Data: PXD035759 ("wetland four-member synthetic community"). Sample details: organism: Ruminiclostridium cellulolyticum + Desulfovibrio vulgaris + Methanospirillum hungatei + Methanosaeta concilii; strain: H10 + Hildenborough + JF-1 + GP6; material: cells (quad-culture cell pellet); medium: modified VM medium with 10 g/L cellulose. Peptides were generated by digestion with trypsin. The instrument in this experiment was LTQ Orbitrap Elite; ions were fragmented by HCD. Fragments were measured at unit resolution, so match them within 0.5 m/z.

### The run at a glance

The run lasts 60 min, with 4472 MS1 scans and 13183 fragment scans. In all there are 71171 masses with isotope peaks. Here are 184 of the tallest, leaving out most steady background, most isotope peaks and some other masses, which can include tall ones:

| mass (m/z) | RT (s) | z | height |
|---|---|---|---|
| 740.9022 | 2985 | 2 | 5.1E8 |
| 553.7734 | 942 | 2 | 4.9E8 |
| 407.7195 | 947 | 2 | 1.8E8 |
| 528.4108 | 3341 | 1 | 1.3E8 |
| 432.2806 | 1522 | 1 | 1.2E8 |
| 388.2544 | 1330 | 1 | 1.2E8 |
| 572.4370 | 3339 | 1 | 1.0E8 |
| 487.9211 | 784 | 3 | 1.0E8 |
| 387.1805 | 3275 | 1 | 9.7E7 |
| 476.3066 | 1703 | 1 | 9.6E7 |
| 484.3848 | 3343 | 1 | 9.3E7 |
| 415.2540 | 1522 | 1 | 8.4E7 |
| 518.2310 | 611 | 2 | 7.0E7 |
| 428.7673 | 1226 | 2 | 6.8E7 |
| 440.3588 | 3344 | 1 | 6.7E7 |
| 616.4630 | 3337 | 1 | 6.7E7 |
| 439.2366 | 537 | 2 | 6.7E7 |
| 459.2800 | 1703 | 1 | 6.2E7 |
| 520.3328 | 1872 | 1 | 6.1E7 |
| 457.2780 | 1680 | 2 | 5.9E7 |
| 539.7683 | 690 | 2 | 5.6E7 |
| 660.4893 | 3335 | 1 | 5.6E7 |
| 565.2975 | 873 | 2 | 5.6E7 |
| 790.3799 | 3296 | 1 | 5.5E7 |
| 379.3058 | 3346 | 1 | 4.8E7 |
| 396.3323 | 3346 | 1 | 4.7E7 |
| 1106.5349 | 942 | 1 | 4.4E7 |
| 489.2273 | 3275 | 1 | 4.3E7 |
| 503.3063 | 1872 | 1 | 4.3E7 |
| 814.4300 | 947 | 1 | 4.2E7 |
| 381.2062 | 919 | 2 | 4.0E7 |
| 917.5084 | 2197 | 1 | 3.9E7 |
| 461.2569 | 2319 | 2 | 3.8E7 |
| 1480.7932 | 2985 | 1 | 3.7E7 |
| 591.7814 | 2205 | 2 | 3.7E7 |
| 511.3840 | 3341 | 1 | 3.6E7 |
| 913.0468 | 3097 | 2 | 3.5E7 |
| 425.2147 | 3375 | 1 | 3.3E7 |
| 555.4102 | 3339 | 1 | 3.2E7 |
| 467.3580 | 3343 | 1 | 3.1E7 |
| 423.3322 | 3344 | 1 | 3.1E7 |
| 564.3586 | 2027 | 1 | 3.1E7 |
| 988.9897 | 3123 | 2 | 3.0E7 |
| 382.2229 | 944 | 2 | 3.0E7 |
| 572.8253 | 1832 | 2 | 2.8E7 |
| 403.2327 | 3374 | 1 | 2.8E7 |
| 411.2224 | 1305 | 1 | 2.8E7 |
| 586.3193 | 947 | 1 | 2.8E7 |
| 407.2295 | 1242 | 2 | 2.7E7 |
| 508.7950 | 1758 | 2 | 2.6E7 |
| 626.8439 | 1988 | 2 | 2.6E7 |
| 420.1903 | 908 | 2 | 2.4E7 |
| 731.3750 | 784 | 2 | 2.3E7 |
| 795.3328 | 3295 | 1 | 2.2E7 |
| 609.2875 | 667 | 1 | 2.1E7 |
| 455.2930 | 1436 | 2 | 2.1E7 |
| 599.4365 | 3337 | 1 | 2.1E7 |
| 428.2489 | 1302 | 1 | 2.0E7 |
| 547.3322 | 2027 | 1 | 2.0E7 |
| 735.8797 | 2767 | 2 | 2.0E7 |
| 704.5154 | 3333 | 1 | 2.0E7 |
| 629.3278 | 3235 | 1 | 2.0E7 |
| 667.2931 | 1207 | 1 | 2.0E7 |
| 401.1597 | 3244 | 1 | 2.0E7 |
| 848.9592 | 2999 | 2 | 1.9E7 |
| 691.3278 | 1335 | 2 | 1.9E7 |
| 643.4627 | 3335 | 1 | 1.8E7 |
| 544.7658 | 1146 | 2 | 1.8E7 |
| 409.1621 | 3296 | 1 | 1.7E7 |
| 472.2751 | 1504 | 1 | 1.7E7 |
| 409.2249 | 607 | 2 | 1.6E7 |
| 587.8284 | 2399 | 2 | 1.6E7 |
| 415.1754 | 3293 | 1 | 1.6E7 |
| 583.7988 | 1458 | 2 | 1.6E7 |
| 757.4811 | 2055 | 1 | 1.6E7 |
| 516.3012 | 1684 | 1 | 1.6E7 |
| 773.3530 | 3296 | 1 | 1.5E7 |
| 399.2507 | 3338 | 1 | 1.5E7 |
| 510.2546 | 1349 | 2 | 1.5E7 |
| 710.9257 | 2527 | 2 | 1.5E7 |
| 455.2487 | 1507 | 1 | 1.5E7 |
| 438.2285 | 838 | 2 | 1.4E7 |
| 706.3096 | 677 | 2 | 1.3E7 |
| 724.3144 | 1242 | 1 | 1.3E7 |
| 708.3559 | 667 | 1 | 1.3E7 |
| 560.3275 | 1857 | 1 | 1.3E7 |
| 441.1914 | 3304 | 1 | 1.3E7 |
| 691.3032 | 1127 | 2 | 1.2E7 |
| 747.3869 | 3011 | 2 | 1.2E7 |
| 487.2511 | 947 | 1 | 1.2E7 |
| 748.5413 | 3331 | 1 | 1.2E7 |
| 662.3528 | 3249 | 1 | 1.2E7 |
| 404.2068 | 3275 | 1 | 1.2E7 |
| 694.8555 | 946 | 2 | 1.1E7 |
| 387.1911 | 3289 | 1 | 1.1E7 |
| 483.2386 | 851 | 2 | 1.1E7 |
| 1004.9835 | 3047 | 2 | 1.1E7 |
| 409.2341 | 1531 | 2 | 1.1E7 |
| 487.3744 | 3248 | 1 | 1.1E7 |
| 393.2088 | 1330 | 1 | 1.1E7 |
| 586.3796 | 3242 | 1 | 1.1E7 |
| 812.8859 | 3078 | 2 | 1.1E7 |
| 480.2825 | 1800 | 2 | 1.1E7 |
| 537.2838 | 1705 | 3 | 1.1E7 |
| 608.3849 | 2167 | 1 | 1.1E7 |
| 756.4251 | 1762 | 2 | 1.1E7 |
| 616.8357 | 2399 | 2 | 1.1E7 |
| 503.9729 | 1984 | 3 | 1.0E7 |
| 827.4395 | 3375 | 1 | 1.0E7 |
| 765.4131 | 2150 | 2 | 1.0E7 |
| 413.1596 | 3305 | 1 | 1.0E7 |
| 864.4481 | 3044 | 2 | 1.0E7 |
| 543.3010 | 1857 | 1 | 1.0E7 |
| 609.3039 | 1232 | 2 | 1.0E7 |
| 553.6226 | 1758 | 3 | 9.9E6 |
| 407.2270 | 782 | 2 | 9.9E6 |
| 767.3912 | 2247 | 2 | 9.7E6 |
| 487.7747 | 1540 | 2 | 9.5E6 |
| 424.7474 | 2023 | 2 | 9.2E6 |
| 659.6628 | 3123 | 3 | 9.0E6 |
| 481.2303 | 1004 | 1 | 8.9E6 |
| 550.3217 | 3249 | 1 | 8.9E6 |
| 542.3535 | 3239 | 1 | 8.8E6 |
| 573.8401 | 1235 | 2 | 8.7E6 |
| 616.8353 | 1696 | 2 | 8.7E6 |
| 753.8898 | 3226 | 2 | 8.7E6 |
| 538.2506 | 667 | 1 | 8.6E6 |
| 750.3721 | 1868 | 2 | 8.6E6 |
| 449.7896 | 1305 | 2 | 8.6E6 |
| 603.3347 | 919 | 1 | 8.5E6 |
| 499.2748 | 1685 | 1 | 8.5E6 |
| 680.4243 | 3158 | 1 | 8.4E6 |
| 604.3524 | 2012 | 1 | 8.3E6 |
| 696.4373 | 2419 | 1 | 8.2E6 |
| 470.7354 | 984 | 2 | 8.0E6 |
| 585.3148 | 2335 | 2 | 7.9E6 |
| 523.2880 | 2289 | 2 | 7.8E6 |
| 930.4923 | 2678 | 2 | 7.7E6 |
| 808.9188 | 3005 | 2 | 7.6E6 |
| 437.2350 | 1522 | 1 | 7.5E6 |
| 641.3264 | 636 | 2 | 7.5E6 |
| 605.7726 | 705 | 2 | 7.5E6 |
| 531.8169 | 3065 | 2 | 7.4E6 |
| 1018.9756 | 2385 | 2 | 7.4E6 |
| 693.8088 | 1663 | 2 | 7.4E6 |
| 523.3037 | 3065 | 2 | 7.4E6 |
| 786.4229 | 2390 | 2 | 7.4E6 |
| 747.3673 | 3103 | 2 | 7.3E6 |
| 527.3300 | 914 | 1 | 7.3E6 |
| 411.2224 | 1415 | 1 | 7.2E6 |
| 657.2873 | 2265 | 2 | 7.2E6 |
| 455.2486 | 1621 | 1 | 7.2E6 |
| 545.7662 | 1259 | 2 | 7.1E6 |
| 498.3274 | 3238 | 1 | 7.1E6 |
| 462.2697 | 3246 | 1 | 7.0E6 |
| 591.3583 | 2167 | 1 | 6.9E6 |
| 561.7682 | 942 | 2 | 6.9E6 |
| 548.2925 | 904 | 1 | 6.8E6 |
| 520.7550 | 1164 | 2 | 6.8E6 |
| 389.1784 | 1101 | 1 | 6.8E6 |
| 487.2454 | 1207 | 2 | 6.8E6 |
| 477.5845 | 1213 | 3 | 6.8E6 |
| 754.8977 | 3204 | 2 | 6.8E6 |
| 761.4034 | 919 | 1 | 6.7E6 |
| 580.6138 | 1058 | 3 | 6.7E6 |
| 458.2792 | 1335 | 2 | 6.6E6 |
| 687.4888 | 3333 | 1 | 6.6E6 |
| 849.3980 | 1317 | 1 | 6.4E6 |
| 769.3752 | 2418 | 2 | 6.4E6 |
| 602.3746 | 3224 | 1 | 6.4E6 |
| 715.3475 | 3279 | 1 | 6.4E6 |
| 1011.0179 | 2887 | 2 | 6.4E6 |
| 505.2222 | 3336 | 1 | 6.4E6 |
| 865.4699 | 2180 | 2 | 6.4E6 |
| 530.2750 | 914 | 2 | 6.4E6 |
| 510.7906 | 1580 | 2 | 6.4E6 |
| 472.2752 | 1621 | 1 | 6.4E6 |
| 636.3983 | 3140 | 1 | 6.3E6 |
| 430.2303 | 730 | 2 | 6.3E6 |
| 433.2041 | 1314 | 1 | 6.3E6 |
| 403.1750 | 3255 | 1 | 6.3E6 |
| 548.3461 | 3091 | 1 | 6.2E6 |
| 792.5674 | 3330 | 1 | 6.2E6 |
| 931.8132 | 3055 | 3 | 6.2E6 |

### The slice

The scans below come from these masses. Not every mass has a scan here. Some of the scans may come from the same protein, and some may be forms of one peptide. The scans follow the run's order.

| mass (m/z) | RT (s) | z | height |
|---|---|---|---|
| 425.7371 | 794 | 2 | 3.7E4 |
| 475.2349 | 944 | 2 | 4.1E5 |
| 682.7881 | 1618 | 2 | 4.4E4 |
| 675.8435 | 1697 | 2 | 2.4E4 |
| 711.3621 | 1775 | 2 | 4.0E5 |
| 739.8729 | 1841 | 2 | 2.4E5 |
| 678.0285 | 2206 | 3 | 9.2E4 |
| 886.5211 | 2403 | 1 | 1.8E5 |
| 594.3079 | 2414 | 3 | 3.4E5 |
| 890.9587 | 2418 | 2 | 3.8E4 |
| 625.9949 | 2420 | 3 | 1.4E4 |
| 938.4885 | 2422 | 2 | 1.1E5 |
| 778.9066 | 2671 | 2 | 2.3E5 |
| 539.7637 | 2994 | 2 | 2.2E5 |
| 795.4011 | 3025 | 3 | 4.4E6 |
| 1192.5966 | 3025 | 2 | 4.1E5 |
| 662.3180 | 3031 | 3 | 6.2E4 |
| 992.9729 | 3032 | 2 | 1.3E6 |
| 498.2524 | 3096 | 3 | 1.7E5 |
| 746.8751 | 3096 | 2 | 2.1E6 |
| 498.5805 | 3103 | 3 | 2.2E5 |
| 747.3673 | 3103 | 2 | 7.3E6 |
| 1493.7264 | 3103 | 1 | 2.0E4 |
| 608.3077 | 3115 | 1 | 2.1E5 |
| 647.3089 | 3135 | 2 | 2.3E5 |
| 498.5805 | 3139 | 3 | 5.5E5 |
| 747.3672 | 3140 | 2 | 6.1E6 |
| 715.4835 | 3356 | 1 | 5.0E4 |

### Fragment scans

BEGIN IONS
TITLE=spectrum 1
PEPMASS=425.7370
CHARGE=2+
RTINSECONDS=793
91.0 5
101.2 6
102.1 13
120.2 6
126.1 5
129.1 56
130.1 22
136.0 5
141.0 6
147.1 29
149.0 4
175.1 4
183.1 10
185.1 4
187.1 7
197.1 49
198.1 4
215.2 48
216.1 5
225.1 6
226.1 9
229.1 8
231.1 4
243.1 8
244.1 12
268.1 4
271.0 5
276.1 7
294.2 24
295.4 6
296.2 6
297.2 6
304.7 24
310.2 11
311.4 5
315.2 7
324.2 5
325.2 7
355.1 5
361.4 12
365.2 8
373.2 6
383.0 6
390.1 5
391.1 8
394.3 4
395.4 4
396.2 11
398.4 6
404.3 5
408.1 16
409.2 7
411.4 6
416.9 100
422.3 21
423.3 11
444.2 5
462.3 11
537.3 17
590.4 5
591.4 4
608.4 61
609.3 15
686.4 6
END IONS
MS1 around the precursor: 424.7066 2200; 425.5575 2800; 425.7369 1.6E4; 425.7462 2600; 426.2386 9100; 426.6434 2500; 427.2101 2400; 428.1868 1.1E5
Fragment assignments:
mz,ion
147.1,y1 +K
294.2,y2 +F
422.3,y3 +K
537.3,y4 +D
608.4,y5 +A
304.7,y5++
361.4,y6++ +L
243.1,b2 +EL
129.1,y1-H2O
404.3,y3-H2O
590.4,y5-H2O
225.1,b2-H2O
226.1,b2-NH3
686.4,b6-H2O
102.1,a1
215.2,a2
416.9,prec-H2O++
120.2,imm F
609.3,y5 isotope
Peptide: ELADKFK
Confidence: 95%
Protein: Extracellular solute-binding protein family 1 (Ccel_2112, B8I424)

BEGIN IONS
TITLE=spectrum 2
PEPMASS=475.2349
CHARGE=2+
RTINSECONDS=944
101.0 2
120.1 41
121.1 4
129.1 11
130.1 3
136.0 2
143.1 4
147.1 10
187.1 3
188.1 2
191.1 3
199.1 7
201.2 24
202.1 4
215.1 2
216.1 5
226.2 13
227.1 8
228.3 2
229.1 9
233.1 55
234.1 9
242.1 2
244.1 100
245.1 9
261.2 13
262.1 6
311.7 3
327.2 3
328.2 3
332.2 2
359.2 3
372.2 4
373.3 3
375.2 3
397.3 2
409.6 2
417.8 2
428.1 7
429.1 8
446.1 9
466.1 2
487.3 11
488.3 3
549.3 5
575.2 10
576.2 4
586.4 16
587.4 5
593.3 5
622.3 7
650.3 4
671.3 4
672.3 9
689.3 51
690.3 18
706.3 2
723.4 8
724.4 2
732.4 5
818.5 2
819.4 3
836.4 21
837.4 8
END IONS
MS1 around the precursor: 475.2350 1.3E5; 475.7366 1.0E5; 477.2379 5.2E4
Fragment assignments:
mz,ion
147.1,y1 +K
244.1,y2 +P
359.2,y3 +D
575.2,y5 +TD
689.3,y6 +N
836.4,y7 +F
261.2,b2 +LF
375.2,b3 +N
706.3,b6 +TDD
129.1,y1-H2O
226.2,y2-H2O
671.3,y6-H2O
672.3,y6-NH3
233.1,a2
120.1,imm F
576.2,y5 isotope
690.3,y6 isotope
837.4,y7 isotope
Peptide: LFNTDDPK
Confidence: 99%
Protein: Extracellular solute-binding protein family 1 (Ccel_2112, B8I424)

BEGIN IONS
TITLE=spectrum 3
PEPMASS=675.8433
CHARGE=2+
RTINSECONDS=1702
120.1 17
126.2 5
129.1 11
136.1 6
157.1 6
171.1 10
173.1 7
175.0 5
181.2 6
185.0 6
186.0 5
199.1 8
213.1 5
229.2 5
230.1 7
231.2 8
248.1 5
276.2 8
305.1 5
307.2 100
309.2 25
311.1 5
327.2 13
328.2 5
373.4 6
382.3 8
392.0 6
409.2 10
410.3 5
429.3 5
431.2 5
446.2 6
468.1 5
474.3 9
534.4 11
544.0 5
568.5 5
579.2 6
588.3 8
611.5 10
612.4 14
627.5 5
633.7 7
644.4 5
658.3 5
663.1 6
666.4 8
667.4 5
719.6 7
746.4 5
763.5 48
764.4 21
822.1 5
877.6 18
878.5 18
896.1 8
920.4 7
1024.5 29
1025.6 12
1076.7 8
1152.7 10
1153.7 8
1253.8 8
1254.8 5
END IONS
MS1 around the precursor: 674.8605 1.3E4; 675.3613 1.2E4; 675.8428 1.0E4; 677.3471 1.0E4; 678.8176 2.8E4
Fragment assignments:
mz,ion
175.0,y1 +R
409.2,y3 +AY
666.4,y6 +SGI
763.5,y7 +P
382.3,y7++
877.6,y8 +N
1024.5,y9 +F
1152.7,y10 +Q
1253.8,y11 +T
627.5,y11++
199.1,b2 +PT
327.2,b3 +Q
474.3,b4 +F
588.3,b5 +N
157.1,y1-H2O
746.4,y7-NH3
181.2,b2-H2O
309.2,b3-H2O
171.1,a2
120.1,imm F
136.1,imm Y
764.4,y7 isotope
1025.6,y9 isotope
1153.7,y10 isotope
1254.8,y11 isotope
Peptide: PTQFNPSGIAYR
Confidence: 99%
Protein: Extracellular solute-binding protein family 1 (Ccel_2112, B8I424)

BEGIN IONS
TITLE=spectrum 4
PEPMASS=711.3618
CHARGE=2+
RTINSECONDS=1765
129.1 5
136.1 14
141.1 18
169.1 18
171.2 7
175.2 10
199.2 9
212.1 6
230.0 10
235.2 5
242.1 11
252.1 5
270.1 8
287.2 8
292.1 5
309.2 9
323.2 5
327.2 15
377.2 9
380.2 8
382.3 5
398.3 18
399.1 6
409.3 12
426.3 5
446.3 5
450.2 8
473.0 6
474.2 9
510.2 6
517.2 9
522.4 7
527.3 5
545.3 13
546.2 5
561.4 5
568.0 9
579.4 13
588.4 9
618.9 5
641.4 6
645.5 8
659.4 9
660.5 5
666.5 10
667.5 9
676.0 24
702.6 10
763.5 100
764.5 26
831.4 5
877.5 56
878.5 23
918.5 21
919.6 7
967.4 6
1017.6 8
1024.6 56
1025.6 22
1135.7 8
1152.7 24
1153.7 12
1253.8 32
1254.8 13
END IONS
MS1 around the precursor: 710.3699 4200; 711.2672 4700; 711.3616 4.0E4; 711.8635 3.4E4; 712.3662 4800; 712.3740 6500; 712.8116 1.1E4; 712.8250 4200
Relative to scan 3, the neutral mass is about 71.04 Da heavier. The peaks in common include that scan's y3, y6, y7, y7++, y8, y9, y10 and y11. Moved by the same mass: scan 3's b2 to 270.1 (b3 here), b3 to 398.3 (b4 here), b4 to 545.3 (b5 here), b5 to 659.4 (b6 here).
Fragment assignments:
mz,ion
175.2,y1 +R
409.3,y3 +AY
522.4,y4 +I
579.4,y5 +G
666.5,y6 +S
763.5,y7 +P
382.3,y7++
877.5,y8 +N
1024.6,y9 +F
1152.7,y10 +Q
1253.8,y11 +T
676.0,y12++ +P
169.1,b2 +AP
270.1,b3 +T
398.3,b4 +Q
545.3,b5 +F
659.4,b6 +N
561.4,y5-H2O
1135.7,y10-NH3
568.0,y10-H2O++
252.1,b3-H2O
380.2,b4-H2O
527.3,b5-H2O
641.4,b6-H2O
141.1,a2
242.1,a3
702.6,prec-H2O++
136.1,imm Y
399.1,b4 isotope
546.2,b5 isotope
660.5,b6 isotope
764.5,y7 isotope
878.5,y8 isotope
1025.6,y9 isotope
1153.7,y10 isotope
1254.8,y11 isotope
Peptide: APTQFNPSGIAYR
Confidence: 99%
Protein: Extracellular solute-binding protein family 1 (Ccel_2112, B8I424)

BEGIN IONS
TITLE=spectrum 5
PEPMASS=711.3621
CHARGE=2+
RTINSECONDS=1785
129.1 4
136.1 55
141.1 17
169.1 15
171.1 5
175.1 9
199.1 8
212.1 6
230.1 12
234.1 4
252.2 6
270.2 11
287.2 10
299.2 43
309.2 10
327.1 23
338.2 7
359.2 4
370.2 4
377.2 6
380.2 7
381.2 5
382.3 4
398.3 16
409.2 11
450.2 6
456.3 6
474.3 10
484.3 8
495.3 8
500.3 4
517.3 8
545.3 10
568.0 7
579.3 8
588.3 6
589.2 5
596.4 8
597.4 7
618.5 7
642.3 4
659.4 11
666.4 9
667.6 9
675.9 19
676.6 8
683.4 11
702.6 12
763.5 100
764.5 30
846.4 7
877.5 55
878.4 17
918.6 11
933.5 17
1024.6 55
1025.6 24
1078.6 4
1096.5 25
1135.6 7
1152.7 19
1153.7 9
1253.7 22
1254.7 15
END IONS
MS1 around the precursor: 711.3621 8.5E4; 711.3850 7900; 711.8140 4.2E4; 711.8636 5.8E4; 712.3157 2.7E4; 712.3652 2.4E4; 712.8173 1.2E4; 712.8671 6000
The same precursor as scan 4 and at about the same time. Recurring here: that scan's y5, y6, y7, y8, y9, y10, y11 and y12++.
Fragment assignments:
mz,ion
175.1,y1 +R
338.2,y2 +Y
409.2,y3 +A
579.3,y5 +GI
666.4,y6 +S
763.5,y7 +P
877.5,y8 +N
1024.6,y9 +F
1152.7,y10 +Q
1253.7,y11 +T
675.9,y12++ +P
169.1,b2 +AP
270.2,b3 +T
398.3,b4 +Q
545.3,b5 +F
659.4,b6 +N
1135.6,y10-NH3
568.0,y10-H2O++
618.5,y11-H2O++
252.2,b3-H2O
380.2,b4-H2O
642.3,b6-NH3
141.1,a2
370.2,a4
517.3,a5
702.6,prec-H2O++
136.1,imm Y
764.5,y7 isotope
878.4,y8 isotope
1025.6,y9 isotope
1153.7,y10 isotope
1254.7,y11 isotope
Peptide: APTQFNPSGIAYR
Confidence: 99%
Protein: Extracellular solute-binding protein family 1 (Ccel_2112, B8I424)

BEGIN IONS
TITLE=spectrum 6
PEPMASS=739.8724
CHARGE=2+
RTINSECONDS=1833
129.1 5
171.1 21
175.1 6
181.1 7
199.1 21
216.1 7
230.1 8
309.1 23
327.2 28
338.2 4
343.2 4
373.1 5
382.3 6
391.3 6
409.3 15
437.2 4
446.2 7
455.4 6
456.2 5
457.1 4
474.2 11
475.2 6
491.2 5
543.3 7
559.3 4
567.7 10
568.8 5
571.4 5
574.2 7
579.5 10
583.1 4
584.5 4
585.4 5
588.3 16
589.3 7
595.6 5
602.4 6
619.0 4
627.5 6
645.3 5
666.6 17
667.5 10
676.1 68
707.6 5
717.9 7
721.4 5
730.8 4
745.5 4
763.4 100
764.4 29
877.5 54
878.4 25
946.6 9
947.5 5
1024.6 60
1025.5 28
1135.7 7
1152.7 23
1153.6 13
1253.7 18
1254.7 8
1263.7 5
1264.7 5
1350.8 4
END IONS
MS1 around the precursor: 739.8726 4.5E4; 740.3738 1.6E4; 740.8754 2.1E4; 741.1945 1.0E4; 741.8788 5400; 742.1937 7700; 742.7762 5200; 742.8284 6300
Relative to scan 5, this peptide measures about 57.02 Da heavier. The peaks in common include that scan's y5, y6, y7, y8, y9, y10, y11 and y12++. Moved by the same mass: scan 5's b3 to 327.2 (b4 here), b4 to 455.4 (b5 here), b5 to 602.4 (b6 here).
Fragment assignments:
mz,ion
175.1,y1 +R
338.2,y2 +Y
409.3,y3 +A
579.5,y5 +GI
666.6,y6 +S
763.4,y7 +P
382.3,y7++
877.5,y8 +N
1024.6,y9 +F
1152.7,y10 +Q
1253.7,y11 +T
627.5,y11++
1350.8,y12 +P
676.1,y12++
129.1,b2 +GA
327.2,b4 +PT
455.4,b5 +Q
602.4,b6 +F
391.3,y3-H2O
745.5,y7-H2O
1135.7,y10-NH3
309.1,b4-H2O
437.2,b5-H2O
585.4,b6-NH3
667.5,y6 isotope
764.4,y7 isotope
878.4,y8 isotope
1025.5,y9 isotope
1153.6,y10 isotope
1254.7,y11 isotope
Peptide: GAPTQFNPSGIAYR
Confidence: 99%
Protein: Extracellular solute-binding protein family 1 (Ccel_2112, B8I424)

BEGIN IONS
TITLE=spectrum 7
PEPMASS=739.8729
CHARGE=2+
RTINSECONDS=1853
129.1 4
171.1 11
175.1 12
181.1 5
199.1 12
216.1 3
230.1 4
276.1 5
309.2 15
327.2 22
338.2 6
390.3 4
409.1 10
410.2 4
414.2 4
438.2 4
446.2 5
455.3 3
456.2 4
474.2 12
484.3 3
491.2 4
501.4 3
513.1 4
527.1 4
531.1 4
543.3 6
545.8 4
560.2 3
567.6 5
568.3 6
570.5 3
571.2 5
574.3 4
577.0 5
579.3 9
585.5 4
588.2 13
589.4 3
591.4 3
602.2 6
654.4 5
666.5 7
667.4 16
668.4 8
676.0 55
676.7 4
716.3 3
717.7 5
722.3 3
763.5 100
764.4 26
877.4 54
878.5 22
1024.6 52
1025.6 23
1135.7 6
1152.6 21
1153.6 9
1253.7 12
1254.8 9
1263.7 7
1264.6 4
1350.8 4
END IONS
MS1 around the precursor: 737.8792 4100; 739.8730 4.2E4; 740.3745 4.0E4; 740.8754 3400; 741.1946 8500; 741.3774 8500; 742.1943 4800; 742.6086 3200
Same precursor as scan 6 and at about the same time. Recurring here: that scan's y6, y7, y8, y9, y10, y11, y12 and y12++.
Fragment assignments:
mz,ion
175.1,y1 +R
338.2,y2 +Y
409.1,y3 +A
579.3,y5 +GI
666.5,y6 +S
763.5,y7 +P
877.4,y8 +N
1024.6,y9 +F
1152.6,y10 +Q
577.0,y10++
1253.7,y11 +T
1350.8,y12 +P
676.0,y12++
129.1,b2 +GA
327.2,b4 +PT
455.3,b5 +Q
602.2,b6 +F
716.3,b7 +N
1135.7,y10-NH3
309.2,b4-H2O
438.2,b5-NH3
574.3,a6
764.4,y7 isotope
878.5,y8 isotope
1025.6,y9 isotope
1153.6,y10 isotope
1254.8,y11 isotope
Peptide: GAPTQFNPSGIAYR
Confidence: 99%
Protein: Extracellular solute-binding protein family 1 (Ccel_2112, B8I424)

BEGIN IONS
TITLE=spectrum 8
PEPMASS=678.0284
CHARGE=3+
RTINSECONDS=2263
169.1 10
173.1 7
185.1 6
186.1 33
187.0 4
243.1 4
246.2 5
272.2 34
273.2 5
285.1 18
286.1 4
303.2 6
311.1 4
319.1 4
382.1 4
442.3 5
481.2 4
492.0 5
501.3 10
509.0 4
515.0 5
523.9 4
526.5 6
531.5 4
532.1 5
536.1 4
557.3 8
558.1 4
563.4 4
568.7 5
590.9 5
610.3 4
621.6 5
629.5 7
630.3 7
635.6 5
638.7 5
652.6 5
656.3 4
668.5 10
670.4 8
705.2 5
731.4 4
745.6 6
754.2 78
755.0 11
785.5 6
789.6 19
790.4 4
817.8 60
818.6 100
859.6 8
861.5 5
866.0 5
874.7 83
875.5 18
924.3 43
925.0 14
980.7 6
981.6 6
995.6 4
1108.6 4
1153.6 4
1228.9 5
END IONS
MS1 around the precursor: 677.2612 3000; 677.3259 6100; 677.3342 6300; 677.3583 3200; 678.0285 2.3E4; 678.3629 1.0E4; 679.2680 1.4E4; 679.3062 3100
Fragment assignments:
mz,ion
590.9,y10++
754.2,y13++ +PTQ
789.6,y14++ +A
817.8,y15++ +G
874.7,y16++ +L
924.3,y17++ +V
186.1,b2 +GQ
285.1,b3 +V
557.3,b11++
169.1,b2-NH3
Peptide: GQVLGAPTQFNPSGIAYRR
Confidence: 90%
Protein: Extracellular solute-binding protein family 1 (Ccel_2112, B8I424)

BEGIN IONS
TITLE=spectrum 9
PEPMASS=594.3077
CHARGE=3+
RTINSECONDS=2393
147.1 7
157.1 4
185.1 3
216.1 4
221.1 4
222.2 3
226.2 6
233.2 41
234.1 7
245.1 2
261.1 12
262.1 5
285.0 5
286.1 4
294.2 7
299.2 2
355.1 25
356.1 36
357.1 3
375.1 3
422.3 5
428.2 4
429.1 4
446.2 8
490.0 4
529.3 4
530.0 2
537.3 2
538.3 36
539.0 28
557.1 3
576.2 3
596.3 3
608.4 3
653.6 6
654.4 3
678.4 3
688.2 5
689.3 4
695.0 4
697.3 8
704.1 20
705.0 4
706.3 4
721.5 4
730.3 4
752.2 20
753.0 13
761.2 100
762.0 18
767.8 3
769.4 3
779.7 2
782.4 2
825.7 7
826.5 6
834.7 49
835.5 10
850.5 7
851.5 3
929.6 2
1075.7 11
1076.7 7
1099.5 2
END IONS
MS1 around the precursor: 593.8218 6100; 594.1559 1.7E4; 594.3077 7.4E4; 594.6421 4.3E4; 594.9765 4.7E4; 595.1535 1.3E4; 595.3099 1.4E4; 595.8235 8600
Relative to scan 2, this peptide measures about 831.45 Da heavier. The peaks in common include scan 2's b2, b3, b6 and y1. Shifted by that mass: that scan's y2 to 1075.7 (y9 here).
Fragment assignments:
mz,ion
147.1,y1 +K
294.2,y2 +F
422.3,y3 +K
537.3,y4 +D
608.4,y5 +A
721.5,y6 +L
850.5,y7 +E
490.0,y8++ +K
1075.7,y9 +P
538.3,y9++
653.6,y11++ +DD
704.1,y12++ +T
761.2,y13++ +N
834.7,y14++ +F
261.1,b2 +LF
375.1,b3 +N
706.3,b6 +TDD
233.2,a2
851.5,y7 isotope
1076.7,y9 isotope
Peptide: LFNTDDPKELADKFK
Confidence: 99%
Protein: Extracellular solute-binding protein family 1 (Ccel_2112, B8I424)

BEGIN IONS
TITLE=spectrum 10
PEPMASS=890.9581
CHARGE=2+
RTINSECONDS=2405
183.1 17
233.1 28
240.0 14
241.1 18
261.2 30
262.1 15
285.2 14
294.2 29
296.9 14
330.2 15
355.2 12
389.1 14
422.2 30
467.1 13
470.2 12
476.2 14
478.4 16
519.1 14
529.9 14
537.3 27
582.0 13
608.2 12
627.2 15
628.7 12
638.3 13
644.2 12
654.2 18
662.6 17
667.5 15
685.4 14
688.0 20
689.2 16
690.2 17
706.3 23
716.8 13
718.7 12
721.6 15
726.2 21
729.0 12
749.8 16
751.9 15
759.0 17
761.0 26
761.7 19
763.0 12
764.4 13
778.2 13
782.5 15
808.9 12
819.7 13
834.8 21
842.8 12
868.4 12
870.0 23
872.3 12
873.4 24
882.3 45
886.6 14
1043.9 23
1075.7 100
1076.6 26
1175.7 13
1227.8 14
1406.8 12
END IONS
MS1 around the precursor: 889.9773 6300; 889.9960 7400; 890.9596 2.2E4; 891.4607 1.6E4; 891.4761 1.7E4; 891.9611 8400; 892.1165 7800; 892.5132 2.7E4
The same neutral mass as scan 9, at another charge and at about the same time. Shared peaks include scan 9's b2, b6, y2, y3, y4, y5, y9 and y13++.
Fragment assignments:
mz,ion
294.2,y2 +FK
422.2,y3 +K
537.3,y4 +D
608.2,y5 +A
1075.7,y9
1406.8,y12 +TDD
761.0,y13++ +N
261.2,b2 +LF
476.2,b4 +NT
706.3,b6 +DD
233.1,a2
882.3,prec-H2O++
1076.6,y9 isotope
Peptide: LFNTDDPKELADKFK
Confidence: 99%
Protein: Extracellular solute-binding protein family 1 (Ccel_2112, B8I424)

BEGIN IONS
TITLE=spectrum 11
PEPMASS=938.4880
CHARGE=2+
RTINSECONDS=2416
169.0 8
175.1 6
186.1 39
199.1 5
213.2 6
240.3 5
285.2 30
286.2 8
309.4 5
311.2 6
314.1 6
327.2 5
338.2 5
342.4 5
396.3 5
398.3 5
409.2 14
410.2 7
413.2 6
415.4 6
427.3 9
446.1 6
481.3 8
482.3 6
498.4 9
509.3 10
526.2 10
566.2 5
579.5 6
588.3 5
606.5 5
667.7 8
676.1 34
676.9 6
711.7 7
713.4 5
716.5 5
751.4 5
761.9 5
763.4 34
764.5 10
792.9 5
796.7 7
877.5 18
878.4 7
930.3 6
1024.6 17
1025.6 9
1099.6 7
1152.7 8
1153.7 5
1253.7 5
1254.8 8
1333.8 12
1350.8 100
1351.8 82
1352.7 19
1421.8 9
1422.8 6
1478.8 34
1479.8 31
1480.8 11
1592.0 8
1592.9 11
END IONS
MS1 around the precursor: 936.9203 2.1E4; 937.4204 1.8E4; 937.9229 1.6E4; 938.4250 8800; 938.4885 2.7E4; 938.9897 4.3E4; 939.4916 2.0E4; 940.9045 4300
Relative to scan 8, this peptide measures about 156.10 Da lighter. The peaks in common include scan 8's b2 and b3. Shifted by that mass, divided by the ion's charge: that scan's y13++ to 676.1 (y12++ here), y16++ to 796.7 (y15++ here).
Fragment assignments:
mz,ion
175.1,y1 +R
338.2,y2 +Y
409.2,y3 +A
579.5,y5 +GI
763.4,y7 +PS
877.5,y8 +N
1024.6,y9 +F
1152.7,y10 +Q
1253.7,y11 +T
1350.8,y12 +P
676.1,y12++
1421.8,y13 +A
1478.8,y14 +G
1592.0,y15 +L
796.7,y15++
186.1,b2 +GQ
285.2,b3 +V
398.3,b4 +L
526.2,b6 +GA
169.0,b2-NH3
509.3,b6-NH3
606.5,b7-NH3
427.3,a5
498.4,a6
764.5,y7 isotope
878.4,y8 isotope
1025.6,y9 isotope
1153.7,y10 isotope
1351.8,y12 isotope
1422.8,y13 isotope
1479.8,y14 isotope
Peptide: GQVLGAPTQFNPSGIAYR
Confidence: 99%
Protein: Extracellular solute-binding protein family 1 (Ccel_2112, B8I424)

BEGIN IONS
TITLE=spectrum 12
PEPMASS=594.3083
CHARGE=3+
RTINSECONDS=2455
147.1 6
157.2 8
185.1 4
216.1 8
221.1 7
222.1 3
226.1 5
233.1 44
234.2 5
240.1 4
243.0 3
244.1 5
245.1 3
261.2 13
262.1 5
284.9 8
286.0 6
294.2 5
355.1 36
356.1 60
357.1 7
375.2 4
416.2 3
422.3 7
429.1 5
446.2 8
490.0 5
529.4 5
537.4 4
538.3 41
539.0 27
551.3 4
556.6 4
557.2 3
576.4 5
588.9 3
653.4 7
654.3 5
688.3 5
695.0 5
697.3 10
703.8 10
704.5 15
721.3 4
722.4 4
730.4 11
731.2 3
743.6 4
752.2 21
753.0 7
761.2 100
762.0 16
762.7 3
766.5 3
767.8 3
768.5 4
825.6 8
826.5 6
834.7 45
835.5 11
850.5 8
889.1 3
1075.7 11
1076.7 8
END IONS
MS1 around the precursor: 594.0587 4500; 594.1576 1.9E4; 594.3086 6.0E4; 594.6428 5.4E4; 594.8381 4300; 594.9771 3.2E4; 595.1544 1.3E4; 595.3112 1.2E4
Same neutral mass as scan 10, in a different charge state. Shared peaks include that scan's b2, y2, y3, y4, y9 and y13++.
Fragment assignments:
mz,ion
147.1,y1 +K
294.2,y2 +F
422.3,y3 +K
537.4,y4 +D
850.5,y7 +ELA
490.0,y8++ +K
1075.7,y9 +P
538.3,y9++
653.4,y11++ +DD
703.8,y12++ +T
761.2,y13++ +N
834.7,y14++ +F
261.2,b2 +LF
375.2,b3 +N
752.2,y13-H2O++
688.3,b6-H2O
233.1,a2
1076.7,y9 isotope
Peptide: LFNTDDPKELADKFK
Confidence: 99%
Protein: Extracellular solute-binding protein family 1 (Ccel_2112, B8I424)

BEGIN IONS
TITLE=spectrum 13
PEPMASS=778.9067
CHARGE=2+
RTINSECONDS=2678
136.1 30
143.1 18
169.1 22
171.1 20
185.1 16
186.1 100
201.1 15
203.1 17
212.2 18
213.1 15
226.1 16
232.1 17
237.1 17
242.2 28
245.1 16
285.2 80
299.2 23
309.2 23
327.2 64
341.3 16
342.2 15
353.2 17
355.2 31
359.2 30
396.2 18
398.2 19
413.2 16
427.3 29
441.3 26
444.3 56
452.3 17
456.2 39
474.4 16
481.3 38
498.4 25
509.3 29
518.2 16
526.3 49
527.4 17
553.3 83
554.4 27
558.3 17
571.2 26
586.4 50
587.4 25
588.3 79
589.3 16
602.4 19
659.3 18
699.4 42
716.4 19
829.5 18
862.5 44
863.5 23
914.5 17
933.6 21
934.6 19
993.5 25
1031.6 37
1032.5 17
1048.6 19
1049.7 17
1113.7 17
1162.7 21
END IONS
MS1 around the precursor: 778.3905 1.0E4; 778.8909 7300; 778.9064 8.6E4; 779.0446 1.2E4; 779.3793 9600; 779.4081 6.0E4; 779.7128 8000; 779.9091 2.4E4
Against scan 11, the neutral mass is about 319.16 Da lighter. Shared peaks include that scan's b2, b3, b4 and b6. Moved by the same mass: scan 11's y7 to 444.3 (y5 here), y8 to 558.3 (y6 here), y12 to 1031.6 (y10 here).
Fragment assignments:
mz,ion
203.1,y2 +IA
444.3,y5 +PSG
558.3,y6 +N
1031.6,y10
186.1,b2 +GQ
285.2,b3 +V
398.2,b4 +L
526.3,b6 +GA
1113.7,b11
185.1,y2-H2O
242.2,y3-H2O
169.1,b2-NH3
509.3,b6-NH3
427.3,a5
498.4,a6
527.4,b6 isotope
1032.5,y10 isotope
Peptide: GQVLGAPTQFNPSGIA
Confidence: 99%
Protein: Extracellular solute-binding protein family 1 (Ccel_2112, B8I424)

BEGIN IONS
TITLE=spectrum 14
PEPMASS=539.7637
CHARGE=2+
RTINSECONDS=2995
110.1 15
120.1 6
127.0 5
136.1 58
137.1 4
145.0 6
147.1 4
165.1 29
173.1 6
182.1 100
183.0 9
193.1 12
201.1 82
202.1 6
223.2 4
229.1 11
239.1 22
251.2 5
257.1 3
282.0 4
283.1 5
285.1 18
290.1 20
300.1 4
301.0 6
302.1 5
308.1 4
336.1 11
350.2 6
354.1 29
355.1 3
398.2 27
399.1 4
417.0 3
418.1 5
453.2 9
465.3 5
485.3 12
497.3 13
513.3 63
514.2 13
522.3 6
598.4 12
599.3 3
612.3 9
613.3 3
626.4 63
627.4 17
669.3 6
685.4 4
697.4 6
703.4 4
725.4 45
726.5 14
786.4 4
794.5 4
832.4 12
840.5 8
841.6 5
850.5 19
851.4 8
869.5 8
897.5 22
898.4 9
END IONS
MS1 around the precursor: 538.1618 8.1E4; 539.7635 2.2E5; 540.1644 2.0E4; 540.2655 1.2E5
Fragment assignments:
mz,ion
182.1,y1 +Y
239.1,y2 +G
354.1,y3 +D
453.2,y4 +V
703.4,y6 +HI
850.5,y7 +F
229.1,b2 +DI
513.3,b4 +FH
626.4,b5 +I
725.4,b6 +V
840.5,b7 +D
897.5,b8 +G
165.1,y1-NH3
336.1,y3-H2O
685.4,y6-H2O
832.4,y7-H2O
201.1,a2
485.3,a4
598.4,a5
697.4,a6
869.5,a8
110.1,imm H
120.1,imm F
136.1,imm Y
355.1,y3 isotope
514.2,b4 isotope
627.4,b5 isotope
726.5,b6 isotope
841.6,b7 isotope
851.4,y7 isotope
898.4,b8 isotope
Peptide: DIFHIVDGY
Confidence: 99%
Protein: Extracellular solute-binding protein family 1 (Ccel_2112, B8I424)

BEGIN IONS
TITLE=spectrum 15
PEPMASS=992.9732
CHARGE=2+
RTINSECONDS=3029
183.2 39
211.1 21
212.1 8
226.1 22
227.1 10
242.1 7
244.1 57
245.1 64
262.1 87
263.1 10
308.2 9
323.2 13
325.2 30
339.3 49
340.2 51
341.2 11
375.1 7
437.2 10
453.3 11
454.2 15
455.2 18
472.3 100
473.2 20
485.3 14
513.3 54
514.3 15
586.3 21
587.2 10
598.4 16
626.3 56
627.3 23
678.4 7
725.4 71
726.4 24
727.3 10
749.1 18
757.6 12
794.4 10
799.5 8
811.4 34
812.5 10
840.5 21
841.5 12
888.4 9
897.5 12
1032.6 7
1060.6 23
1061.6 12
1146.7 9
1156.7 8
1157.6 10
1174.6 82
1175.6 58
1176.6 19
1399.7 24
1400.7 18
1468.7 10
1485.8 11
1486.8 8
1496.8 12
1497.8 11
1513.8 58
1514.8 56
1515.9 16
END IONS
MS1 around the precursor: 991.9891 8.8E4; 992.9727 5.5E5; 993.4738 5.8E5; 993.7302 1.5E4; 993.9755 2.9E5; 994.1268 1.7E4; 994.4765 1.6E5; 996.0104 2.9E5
Relative to scan 14, the neutral mass is about 906.42 Da heavier. Shared peaks include scan 14's b4, b5, b6, b7 and b8.
Fragment assignments:
mz,ion
262.1,y2 +QD
375.1,y3 +I
472.3,y4 +P
586.3,y5 +N
811.4,y7 +PQ
513.3,b4
626.3,b5 +I
725.4,b6 +V
840.5,b7 +D
897.5,b8 +G
1060.6,b9 +Y
1174.6,b10 +N
1399.7,b12 +PQ
1513.8,b13 +N
244.1,y2-H2O
245.1,y2-NH3
454.2,y4-H2O
455.2,y4-NH3
794.4,y7-NH3
211.1,b2-H2O
1156.7,b10-H2O
1157.6,b10-NH3
1496.8,b13-NH3
485.3,a4
598.4,a5
1032.6,a9
1485.8,a13
473.2,y4 isotope
514.3,b4 isotope
587.2,y5 isotope
627.3,b5 isotope
726.4,b6 isotope
841.5,b7 isotope
1061.6,b9 isotope
1175.6,b10 isotope
1400.7,b12 isotope
1497.8,b13-NH3 isotope
1514.8,b13 isotope
Peptide: DIFHIVDGYNPQNPIQD
Confidence: 99%
Protein: Extracellular solute-binding protein family 1 (Ccel_2112, B8I424)

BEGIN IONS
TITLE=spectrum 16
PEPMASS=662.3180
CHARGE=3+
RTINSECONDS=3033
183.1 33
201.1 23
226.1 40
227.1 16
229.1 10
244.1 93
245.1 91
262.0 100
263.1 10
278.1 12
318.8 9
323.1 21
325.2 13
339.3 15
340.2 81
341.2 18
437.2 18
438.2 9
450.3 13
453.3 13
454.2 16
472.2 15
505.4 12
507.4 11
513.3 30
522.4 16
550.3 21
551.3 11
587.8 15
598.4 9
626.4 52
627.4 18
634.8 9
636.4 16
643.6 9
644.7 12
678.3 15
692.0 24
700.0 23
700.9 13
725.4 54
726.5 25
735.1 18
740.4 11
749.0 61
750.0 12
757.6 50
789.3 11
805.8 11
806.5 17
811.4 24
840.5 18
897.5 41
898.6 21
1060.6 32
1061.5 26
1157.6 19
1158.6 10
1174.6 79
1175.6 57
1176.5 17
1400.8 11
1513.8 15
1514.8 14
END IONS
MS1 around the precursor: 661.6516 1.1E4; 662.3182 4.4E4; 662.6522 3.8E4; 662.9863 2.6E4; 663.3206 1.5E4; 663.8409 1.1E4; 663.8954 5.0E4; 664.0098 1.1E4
Same neutral mass as scan 15, at another charge and at about the same time. Shared peaks include that scan's b7, b8, b9, b10, b13, y2, y4 and y7.
Fragment assignments:
mz,ion
262.0,y2 +QD
472.2,y4 +PI
811.4,y7 +PQN
229.1,b2 +DI
513.3,b4 +FH
626.4,b5 +I
725.4,b6 +V
840.5,b7 +D
897.5,b8 +G
1060.6,b9 +Y
1174.6,b10 +N
587.8,b10++
636.4,b11++ +P
1513.8,b13 +QN
757.6,b13++
244.1,y2-H2O
454.2,y4-H2O
1157.6,b10-NH3
201.1,a2
598.4,a5
805.8,y14++ or b14++
627.4,b5 isotope
726.5,b6 isotope
898.6,b8 isotope
1061.5,b9 isotope
1158.6,b10-NH3 isotope
1175.6,b10 isotope
1514.8,b13 isotope
Peptide: DIFHIVDGYNPQNPIQD
Confidence: 99%
Protein: Extracellular solute-binding protein family 1 (Ccel_2112, B8I424)

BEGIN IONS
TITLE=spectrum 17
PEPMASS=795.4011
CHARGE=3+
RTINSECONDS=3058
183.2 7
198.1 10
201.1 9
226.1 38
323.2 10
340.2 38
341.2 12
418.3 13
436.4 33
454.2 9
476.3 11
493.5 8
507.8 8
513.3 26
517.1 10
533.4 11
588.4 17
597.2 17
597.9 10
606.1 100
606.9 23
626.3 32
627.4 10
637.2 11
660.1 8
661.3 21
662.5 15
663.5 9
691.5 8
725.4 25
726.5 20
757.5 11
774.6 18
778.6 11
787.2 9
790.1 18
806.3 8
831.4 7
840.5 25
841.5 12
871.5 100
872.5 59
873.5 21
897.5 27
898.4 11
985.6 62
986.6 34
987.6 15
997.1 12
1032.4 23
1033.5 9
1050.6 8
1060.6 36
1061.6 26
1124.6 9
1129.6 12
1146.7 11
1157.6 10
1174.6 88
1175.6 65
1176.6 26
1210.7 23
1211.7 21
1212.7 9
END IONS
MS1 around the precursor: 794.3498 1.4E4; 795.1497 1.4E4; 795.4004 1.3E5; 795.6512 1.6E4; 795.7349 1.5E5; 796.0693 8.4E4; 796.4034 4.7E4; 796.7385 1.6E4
Relative to scan 16, this peptide measures about 399.25 Da heavier. Recurring here: that scan's b4, b5, b6, b7, b8, b9 and b10. Shifted by that mass: scan 16's y2 to 661.3 (y6 here), y4 to 871.5 (y8 here), y7 to 1210.7 (y11 here).
Fragment assignments:
mz,ion
418.3,y4
533.4,y5 +D
661.3,y6 +Q
774.6,y7 +I
871.5,y8 +P
436.4,y8++
985.6,y9 +N
493.5,y9++
1210.7,y11 +PQ
606.1,y11++
513.3,b4
626.3,b5 +I
725.4,b6 +V
840.5,b7 +D
897.5,b8 +G
1060.6,b9 +Y
1174.6,b10 +N
691.5,b12-H2O++
201.1,a2
627.4,b5 isotope
841.5,b7 isotope
872.5,y8 isotope
898.4,b8 isotope
986.6,y9 isotope
1061.6,b9 isotope
1175.6,b10 isotope
1211.7,y11 isotope
Peptide: DIFHIVDGYNPQNPIQDGTIK
Confidence: 99%
Protein: Extracellular solute-binding protein family 1 (Ccel_2112, B8I424)

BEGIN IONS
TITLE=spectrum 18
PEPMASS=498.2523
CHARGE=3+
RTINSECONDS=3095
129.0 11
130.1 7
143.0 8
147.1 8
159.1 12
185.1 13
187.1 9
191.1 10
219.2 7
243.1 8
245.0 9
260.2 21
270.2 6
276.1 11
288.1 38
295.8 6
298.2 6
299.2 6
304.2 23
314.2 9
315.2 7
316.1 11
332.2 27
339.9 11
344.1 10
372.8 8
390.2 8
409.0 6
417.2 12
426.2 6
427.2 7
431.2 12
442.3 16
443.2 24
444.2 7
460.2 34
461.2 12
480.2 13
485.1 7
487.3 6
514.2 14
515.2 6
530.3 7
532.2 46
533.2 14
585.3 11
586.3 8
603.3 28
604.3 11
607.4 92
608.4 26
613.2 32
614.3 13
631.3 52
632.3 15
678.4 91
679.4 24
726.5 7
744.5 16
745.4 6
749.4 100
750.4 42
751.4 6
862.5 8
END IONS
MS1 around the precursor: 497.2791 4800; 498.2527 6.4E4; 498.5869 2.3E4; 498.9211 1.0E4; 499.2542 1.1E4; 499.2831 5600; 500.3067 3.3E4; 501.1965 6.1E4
Fragment assignments:
mz,ion
147.1,y1 +K
332.2,y3 +NA
460.2,y4 +Q
607.4,y5 +F
304.2,y5++
678.4,y6 +A
339.9,y6++
749.4,y7 +A
862.5,y8 +I
288.1,b2 +TW
417.2,b3 +E
532.2,b4 +D
631.3,b5 +V
744.5,b6 +I
372.8,b6++
314.2,y3-H2O
442.3,y4-H2O
443.2,y4-NH3
270.2,b2-H2O
514.2,b4-H2O
613.2,b5-H2O
726.5,b6-H2O
260.2,a2
603.3,y11++ or a5
159.1,imm W
444.2,y4-NH3 isotope
461.2,y4 isotope
533.2,b4 isotope
608.4,y5 isotope
614.3,b5-H2O isotope
632.3,b5 isotope
679.4,y6 isotope
745.4,b6 isotope
750.4,y7 isotope
Peptide: TWEDVIAAFQNAK
Confidence: 99%
Protein: Extracellular solute-binding protein family 1 (Ccel_2112, B8I424)

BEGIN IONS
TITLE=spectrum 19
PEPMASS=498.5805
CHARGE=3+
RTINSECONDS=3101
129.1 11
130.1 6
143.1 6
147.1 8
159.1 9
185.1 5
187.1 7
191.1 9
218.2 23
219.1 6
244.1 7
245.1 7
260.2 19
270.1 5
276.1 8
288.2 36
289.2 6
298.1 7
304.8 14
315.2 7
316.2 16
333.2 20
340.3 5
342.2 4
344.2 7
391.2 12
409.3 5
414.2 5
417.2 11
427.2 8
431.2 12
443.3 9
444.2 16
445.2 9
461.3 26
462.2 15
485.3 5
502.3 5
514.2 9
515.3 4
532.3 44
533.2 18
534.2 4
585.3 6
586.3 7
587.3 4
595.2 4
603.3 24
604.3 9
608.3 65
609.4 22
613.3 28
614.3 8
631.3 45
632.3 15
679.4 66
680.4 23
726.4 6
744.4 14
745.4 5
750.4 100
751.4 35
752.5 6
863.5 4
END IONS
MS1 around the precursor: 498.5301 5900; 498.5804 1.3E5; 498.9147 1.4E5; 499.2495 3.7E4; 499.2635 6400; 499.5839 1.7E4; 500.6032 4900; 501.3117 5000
Against scan 18, this peptide measures about 0.98 Da heavier. Recurring here: scan 18's b2, b3, b4, b5, b6, y1 and y6++.
Fragment assignments:
mz,ion
147.1,y1 +K
218.2,y2 +A
333.2,y3 +N[Deamidated]
461.3,y4 +Q
608.3,y5 +F
304.8,y5++
679.4,y6 +A
340.3,y6++
750.4,y7 +A
863.5,y8 +I
288.2,b2 +TW
417.2,b3 +E
532.3,b4 +D
631.3,b5 +V
744.4,b6 +I
129.1,y1-H2O
315.2,y3-H2O
443.3,y4-H2O
270.1,b2-H2O
514.2,b4-H2O
613.3,b5-H2O
726.4,b6-H2O
260.2,a2
603.3,a5
316.2,y3-NH3 or b5++
159.1,imm W
533.2,b4 isotope
609.4,y5 isotope
614.3,b5-H2O isotope
632.3,b5 isotope
680.4,y6 isotope
745.4,b6 isotope
751.4,y7 isotope
Peptide: TWEDVIAAFQN[Deamidated]AK
Confidence: 95%
Protein: Extracellular solute-binding protein family 1 (Ccel_2112, B8I424)

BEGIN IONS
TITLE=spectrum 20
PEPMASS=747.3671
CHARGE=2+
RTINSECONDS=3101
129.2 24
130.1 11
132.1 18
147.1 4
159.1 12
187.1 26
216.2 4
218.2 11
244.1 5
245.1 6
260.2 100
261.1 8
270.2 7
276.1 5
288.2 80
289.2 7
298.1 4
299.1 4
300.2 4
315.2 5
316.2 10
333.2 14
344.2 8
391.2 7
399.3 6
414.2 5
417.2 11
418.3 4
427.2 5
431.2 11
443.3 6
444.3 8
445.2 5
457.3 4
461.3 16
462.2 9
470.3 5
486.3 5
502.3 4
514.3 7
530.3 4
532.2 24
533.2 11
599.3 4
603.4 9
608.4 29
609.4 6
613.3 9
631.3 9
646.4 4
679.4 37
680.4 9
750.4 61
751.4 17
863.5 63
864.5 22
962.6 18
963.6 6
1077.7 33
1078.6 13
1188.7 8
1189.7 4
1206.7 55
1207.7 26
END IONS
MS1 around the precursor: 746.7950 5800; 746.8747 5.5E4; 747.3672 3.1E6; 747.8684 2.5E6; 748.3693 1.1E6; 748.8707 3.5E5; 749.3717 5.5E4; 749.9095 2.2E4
The same neutral mass as scan 19, in a different charge state and at about the same time. The peaks in common include scan 19's y1, y2, y3, y4, y5, y6, y7 and y8.
Fragment assignments:
mz,ion
147.1,y1 +K
218.2,y2 +A
333.2,y3 +N[Deamidated]
461.3,y4 +Q
608.4,y5 +F
679.4,y6 +A
750.4,y7 +A
863.5,y8 +I
962.6,y9 +V
1077.7,y10 +D
1206.7,y11 +E
288.2,b2 +TW
417.2,b3 +E
532.2,b4 +D
631.3,b5 +V
129.2,y1-H2O
315.2,y3-H2O
316.2,y3-NH3
443.3,y4-H2O
444.3,y4-NH3
530.3,y10-H2O++
1188.7,y11-H2O
270.2,b2-H2O
399.3,b3-H2O
514.3,b4-H2O
613.3,b5-H2O
260.2,a2
603.4,a5
159.1,imm W
418.3,b3 isotope
533.2,b4 isotope
609.4,y5 isotope
680.4,y6 isotope
751.4,y7 isotope
864.5,y8 isotope
963.6,y9 isotope
1078.6,y10 isotope
1207.7,y11 isotope
Peptide: TWEDVIAAFQN[Deamidated]AK
Confidence: 90%
Could also be: TWEDVIAAFQ[Deamidated]NAK (5%)
The doubt is over which residue is modified.
Protein: Extracellular solute-binding protein family 1 (Ccel_2112, B8I424)

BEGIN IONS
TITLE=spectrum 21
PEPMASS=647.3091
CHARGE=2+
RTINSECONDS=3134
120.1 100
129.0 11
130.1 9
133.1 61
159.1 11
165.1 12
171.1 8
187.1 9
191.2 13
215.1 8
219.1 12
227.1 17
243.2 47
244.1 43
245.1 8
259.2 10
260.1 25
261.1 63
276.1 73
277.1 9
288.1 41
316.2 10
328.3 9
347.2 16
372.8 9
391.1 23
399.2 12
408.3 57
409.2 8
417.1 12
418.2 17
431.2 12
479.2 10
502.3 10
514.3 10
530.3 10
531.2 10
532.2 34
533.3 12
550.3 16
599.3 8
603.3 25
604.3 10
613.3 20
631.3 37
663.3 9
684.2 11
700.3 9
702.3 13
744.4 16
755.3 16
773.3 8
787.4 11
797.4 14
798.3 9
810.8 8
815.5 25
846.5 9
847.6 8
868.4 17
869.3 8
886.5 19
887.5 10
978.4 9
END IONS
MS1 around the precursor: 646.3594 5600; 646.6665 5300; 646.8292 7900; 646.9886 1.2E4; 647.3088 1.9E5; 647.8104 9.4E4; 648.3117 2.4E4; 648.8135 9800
Against scan 18, this peptide measures about 199.13 Da lighter. Recurring here: that scan's b2, b3, b4 and b5. Shifted by that mass: scan 18's y3 to 133.1 (y1 here), y4 to 261.1 (y2 here), y5 to 408.3 (y3 here), y6 to 479.2 (y4 here), y7 to 550.3 (y5 here).
Fragment assignments:
mz,ion
133.1,y1 +N
261.1,y2 +Q
408.3,y3 +F
479.2,y4 +A
550.3,y5 +A
663.3,y6 +I
288.1,b2 +TW
417.1,b3 +E
532.2,b4 +D
631.3,b5 +V
815.5,b7 +IA
886.5,b8 +A
243.2,y2-H2O
399.2,b3-H2O
514.3,b4-H2O
613.3,b5-H2O
797.4,b7-H2O
868.4,b8-H2O
260.1,a2
603.3,a5
744.4,b6 or y7-H2O
120.1,imm F
159.1,imm W
409.2,y3 isotope
798.3,b7-H2O isotope
869.3,b8-H2O isotope
887.5,b8 isotope
Peptide: TWEDVIAAFQN
Confidence: 99%
Protein: Extracellular solute-binding protein family 1 (Ccel_2112, B8I424)

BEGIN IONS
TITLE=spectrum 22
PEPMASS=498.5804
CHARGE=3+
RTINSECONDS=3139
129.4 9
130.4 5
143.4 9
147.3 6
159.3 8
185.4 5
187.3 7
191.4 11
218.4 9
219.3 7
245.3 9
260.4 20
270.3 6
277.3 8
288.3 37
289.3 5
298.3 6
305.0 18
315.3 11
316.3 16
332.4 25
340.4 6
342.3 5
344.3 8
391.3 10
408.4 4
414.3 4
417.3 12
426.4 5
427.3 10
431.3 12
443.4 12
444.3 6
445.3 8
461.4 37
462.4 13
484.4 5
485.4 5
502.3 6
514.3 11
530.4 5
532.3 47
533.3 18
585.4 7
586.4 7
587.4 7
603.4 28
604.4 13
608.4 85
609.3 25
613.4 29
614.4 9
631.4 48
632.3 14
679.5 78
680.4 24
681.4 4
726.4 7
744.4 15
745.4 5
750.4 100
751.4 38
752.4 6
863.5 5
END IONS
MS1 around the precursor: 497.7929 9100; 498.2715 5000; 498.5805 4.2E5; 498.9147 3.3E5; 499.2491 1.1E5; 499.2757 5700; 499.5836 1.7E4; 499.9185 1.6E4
The same neutral mass as scan 20, at another charge. A modification may sit on another residue here, which would move the fragments between the two sites. The peaks in common include scan 20's b5, y1, y2, y4, y5, y6, y7 and y8.
Fragment assignments:
mz,ion
147.3,y1 +K
218.4,y2 +A
332.4,y3 +N
461.4,y4 +Q[Deamidated]
608.4,y5 +F
305.0,y5++
679.5,y6 +A
340.4,y6++
750.4,y7 +A
863.5,y8 +I
288.3,b2 +TW
417.3,b3 +E
532.3,b4 +D
631.4,b5 +V
744.4,b6 +I
408.4,b7++ +A
315.3,y3-NH3
443.4,y4-H2O
530.4,y10-H2O++
270.3,b2-H2O
514.3,b4-H2O
613.4,b5-H2O
726.4,b6-H2O
603.4,a5
159.3,imm W
462.4,y4 isotope
533.3,b4 isotope
609.3,y5 isotope
614.4,b5-H2O isotope
632.3,b5 isotope
680.4,y6 isotope
745.4,b6 isotope
751.4,y7 isotope
Peptide: TWEDVIAAFQ[Deamidated]NAK
Confidence: 95%
Protein: Extracellular solute-binding protein family 1 (Ccel_2112, B8I424)

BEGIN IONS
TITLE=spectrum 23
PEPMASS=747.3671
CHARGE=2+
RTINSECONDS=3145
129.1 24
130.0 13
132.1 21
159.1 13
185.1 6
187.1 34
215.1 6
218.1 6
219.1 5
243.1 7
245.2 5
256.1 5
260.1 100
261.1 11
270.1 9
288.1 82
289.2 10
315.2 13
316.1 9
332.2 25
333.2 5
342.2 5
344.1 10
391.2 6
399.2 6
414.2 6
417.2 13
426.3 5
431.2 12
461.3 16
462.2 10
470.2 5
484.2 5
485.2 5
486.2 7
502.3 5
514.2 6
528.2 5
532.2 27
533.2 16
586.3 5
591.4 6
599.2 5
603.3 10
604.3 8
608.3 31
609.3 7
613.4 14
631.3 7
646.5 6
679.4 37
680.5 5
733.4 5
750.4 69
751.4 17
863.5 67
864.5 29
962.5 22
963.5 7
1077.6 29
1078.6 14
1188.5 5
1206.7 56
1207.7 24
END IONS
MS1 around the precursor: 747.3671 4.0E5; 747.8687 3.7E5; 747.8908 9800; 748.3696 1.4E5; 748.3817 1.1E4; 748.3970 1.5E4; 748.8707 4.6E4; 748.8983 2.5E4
Same precursor as scan 20. A modification may sit on another residue here, which would move the fragments between the two sites. Shared peaks include scan 20's y4, y5, y6, y7, y8, y9, y10 and y11.
Fragment assignments:
mz,ion
218.1,y2 +AK
332.2,y3 +N
461.3,y4 +Q[Deamidated]
608.3,y5 +F
679.4,y6 +A
750.4,y7 +A
863.5,y8 +I
962.5,y9 +V
1077.6,y10 +D
1206.7,y11 +E
288.1,b2 +TW
417.2,b3 +E
532.2,b4 +D
631.3,b5 +V
129.1,y1-H2O
315.2,y3-NH3
591.4,y5-NH3
733.4,y7-NH3
1188.5,y11-H2O
270.1,b2-H2O
399.2,b3-H2O
514.2,b4-H2O
613.4,b5-H2O
260.1,a2
603.3,a5
159.1,imm W
609.3,y5 isotope
680.5,y6 isotope
751.4,y7 isotope
864.5,y8 isotope
963.5,y9 isotope
1078.6,y10 isotope
1207.7,y11 isotope
Peptide: TWEDVIAAFQ[Deamidated]NAK
Confidence: 85%
Could also be: TWEDVIAAFQN[Deamidated]AK (15%)
The doubt is over which residue is modified.
Protein: Extracellular solute-binding protein family 1 (Ccel_2112, B8I424)

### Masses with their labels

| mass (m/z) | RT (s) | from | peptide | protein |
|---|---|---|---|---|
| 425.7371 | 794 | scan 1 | ELADKFK | Extracellular solute-binding protein family 1 (B8I424) |
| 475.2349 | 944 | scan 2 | LFNTDDPK | Extracellular solute-binding protein family 1 (B8I424) |
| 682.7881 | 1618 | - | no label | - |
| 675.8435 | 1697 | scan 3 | PTQFNPSGIAYR | Extracellular solute-binding protein family 1 (B8I424) |
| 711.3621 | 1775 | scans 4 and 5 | APTQFNPSGIAYR | Extracellular solute-binding protein family 1 (B8I424) |
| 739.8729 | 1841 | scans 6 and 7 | GAPTQFNPSGIAYR | Extracellular solute-binding protein family 1 (B8I424) |
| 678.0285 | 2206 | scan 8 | GQVLGAPTQFNPSGIAYRR | Extracellular solute-binding protein family 1 (B8I424) |
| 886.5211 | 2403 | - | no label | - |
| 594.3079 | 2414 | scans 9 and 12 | LFNTDDPKELADKFK | Extracellular solute-binding protein family 1 (B8I424) |
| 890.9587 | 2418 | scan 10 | LFNTDDPKELADKFK | Extracellular solute-binding protein family 1 (B8I424) |
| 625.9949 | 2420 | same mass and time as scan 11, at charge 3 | GQVLGAPTQFNPSGIAYR | Extracellular solute-binding protein family 1 (B8I424) |
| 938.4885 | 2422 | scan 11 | GQVLGAPTQFNPSGIAYR | Extracellular solute-binding protein family 1 (B8I424) |
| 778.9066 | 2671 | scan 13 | GQVLGAPTQFNPSGIA | Extracellular solute-binding protein family 1 (B8I424) |
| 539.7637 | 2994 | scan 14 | DIFHIVDGY | Extracellular solute-binding protein family 1 (B8I424) |
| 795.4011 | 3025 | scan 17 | DIFHIVDGYNPQNPIQDGTIK | Extracellular solute-binding protein family 1 (B8I424) |
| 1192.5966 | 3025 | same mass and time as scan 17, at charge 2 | DIFHIVDGYNPQNPIQDGTIK | Extracellular solute-binding protein family 1 (B8I424) |
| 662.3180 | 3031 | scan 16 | DIFHIVDGYNPQNPIQD | Extracellular solute-binding protein family 1 (B8I424) |
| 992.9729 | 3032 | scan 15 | DIFHIVDGYNPQNPIQD | Extracellular solute-binding protein family 1 (B8I424) |
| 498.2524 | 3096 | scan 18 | TWEDVIAAFQNAK | Extracellular solute-binding protein family 1 (B8I424) |
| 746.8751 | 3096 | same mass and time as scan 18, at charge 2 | TWEDVIAAFQNAK | Extracellular solute-binding protein family 1 (B8I424) |
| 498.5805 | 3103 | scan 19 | TWEDVIAAFQN[Deamidated]AK | Extracellular solute-binding protein family 1 (B8I424) |
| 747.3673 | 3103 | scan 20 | TWEDVIAAFQN[Deamidated]AK (site uncertain) | Extracellular solute-binding protein family 1 (B8I424) |
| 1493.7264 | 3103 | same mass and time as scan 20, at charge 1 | TWEDVIAAFQN[Deamidated]AK (site uncertain) | Extracellular solute-binding protein family 1 (B8I424) |
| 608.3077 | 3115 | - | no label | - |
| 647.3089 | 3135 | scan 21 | TWEDVIAAFQN | Extracellular solute-binding protein family 1 (B8I424) |
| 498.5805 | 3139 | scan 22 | TWEDVIAAFQ[Deamidated]NAK | Extracellular solute-binding protein family 1 (B8I424) |
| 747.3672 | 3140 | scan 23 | TWEDVIAAFQ[Deamidated]NAK (site uncertain) | Extracellular solute-binding protein family 1 (B8I424) |
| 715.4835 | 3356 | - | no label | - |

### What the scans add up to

- Scans 1, 2, 3, 4, 5, 6, 7, 8, 9, 10, 11, 12, 13, 14, 15, 16, 17, 18, 19, 20, 21, 22 and 23: 14 peptides of Extracellular solute-binding protein family 1 (Ccel_2112, B8I424). These scans cover residues 162-180, 186-213 and 227-247 of its 449 residues.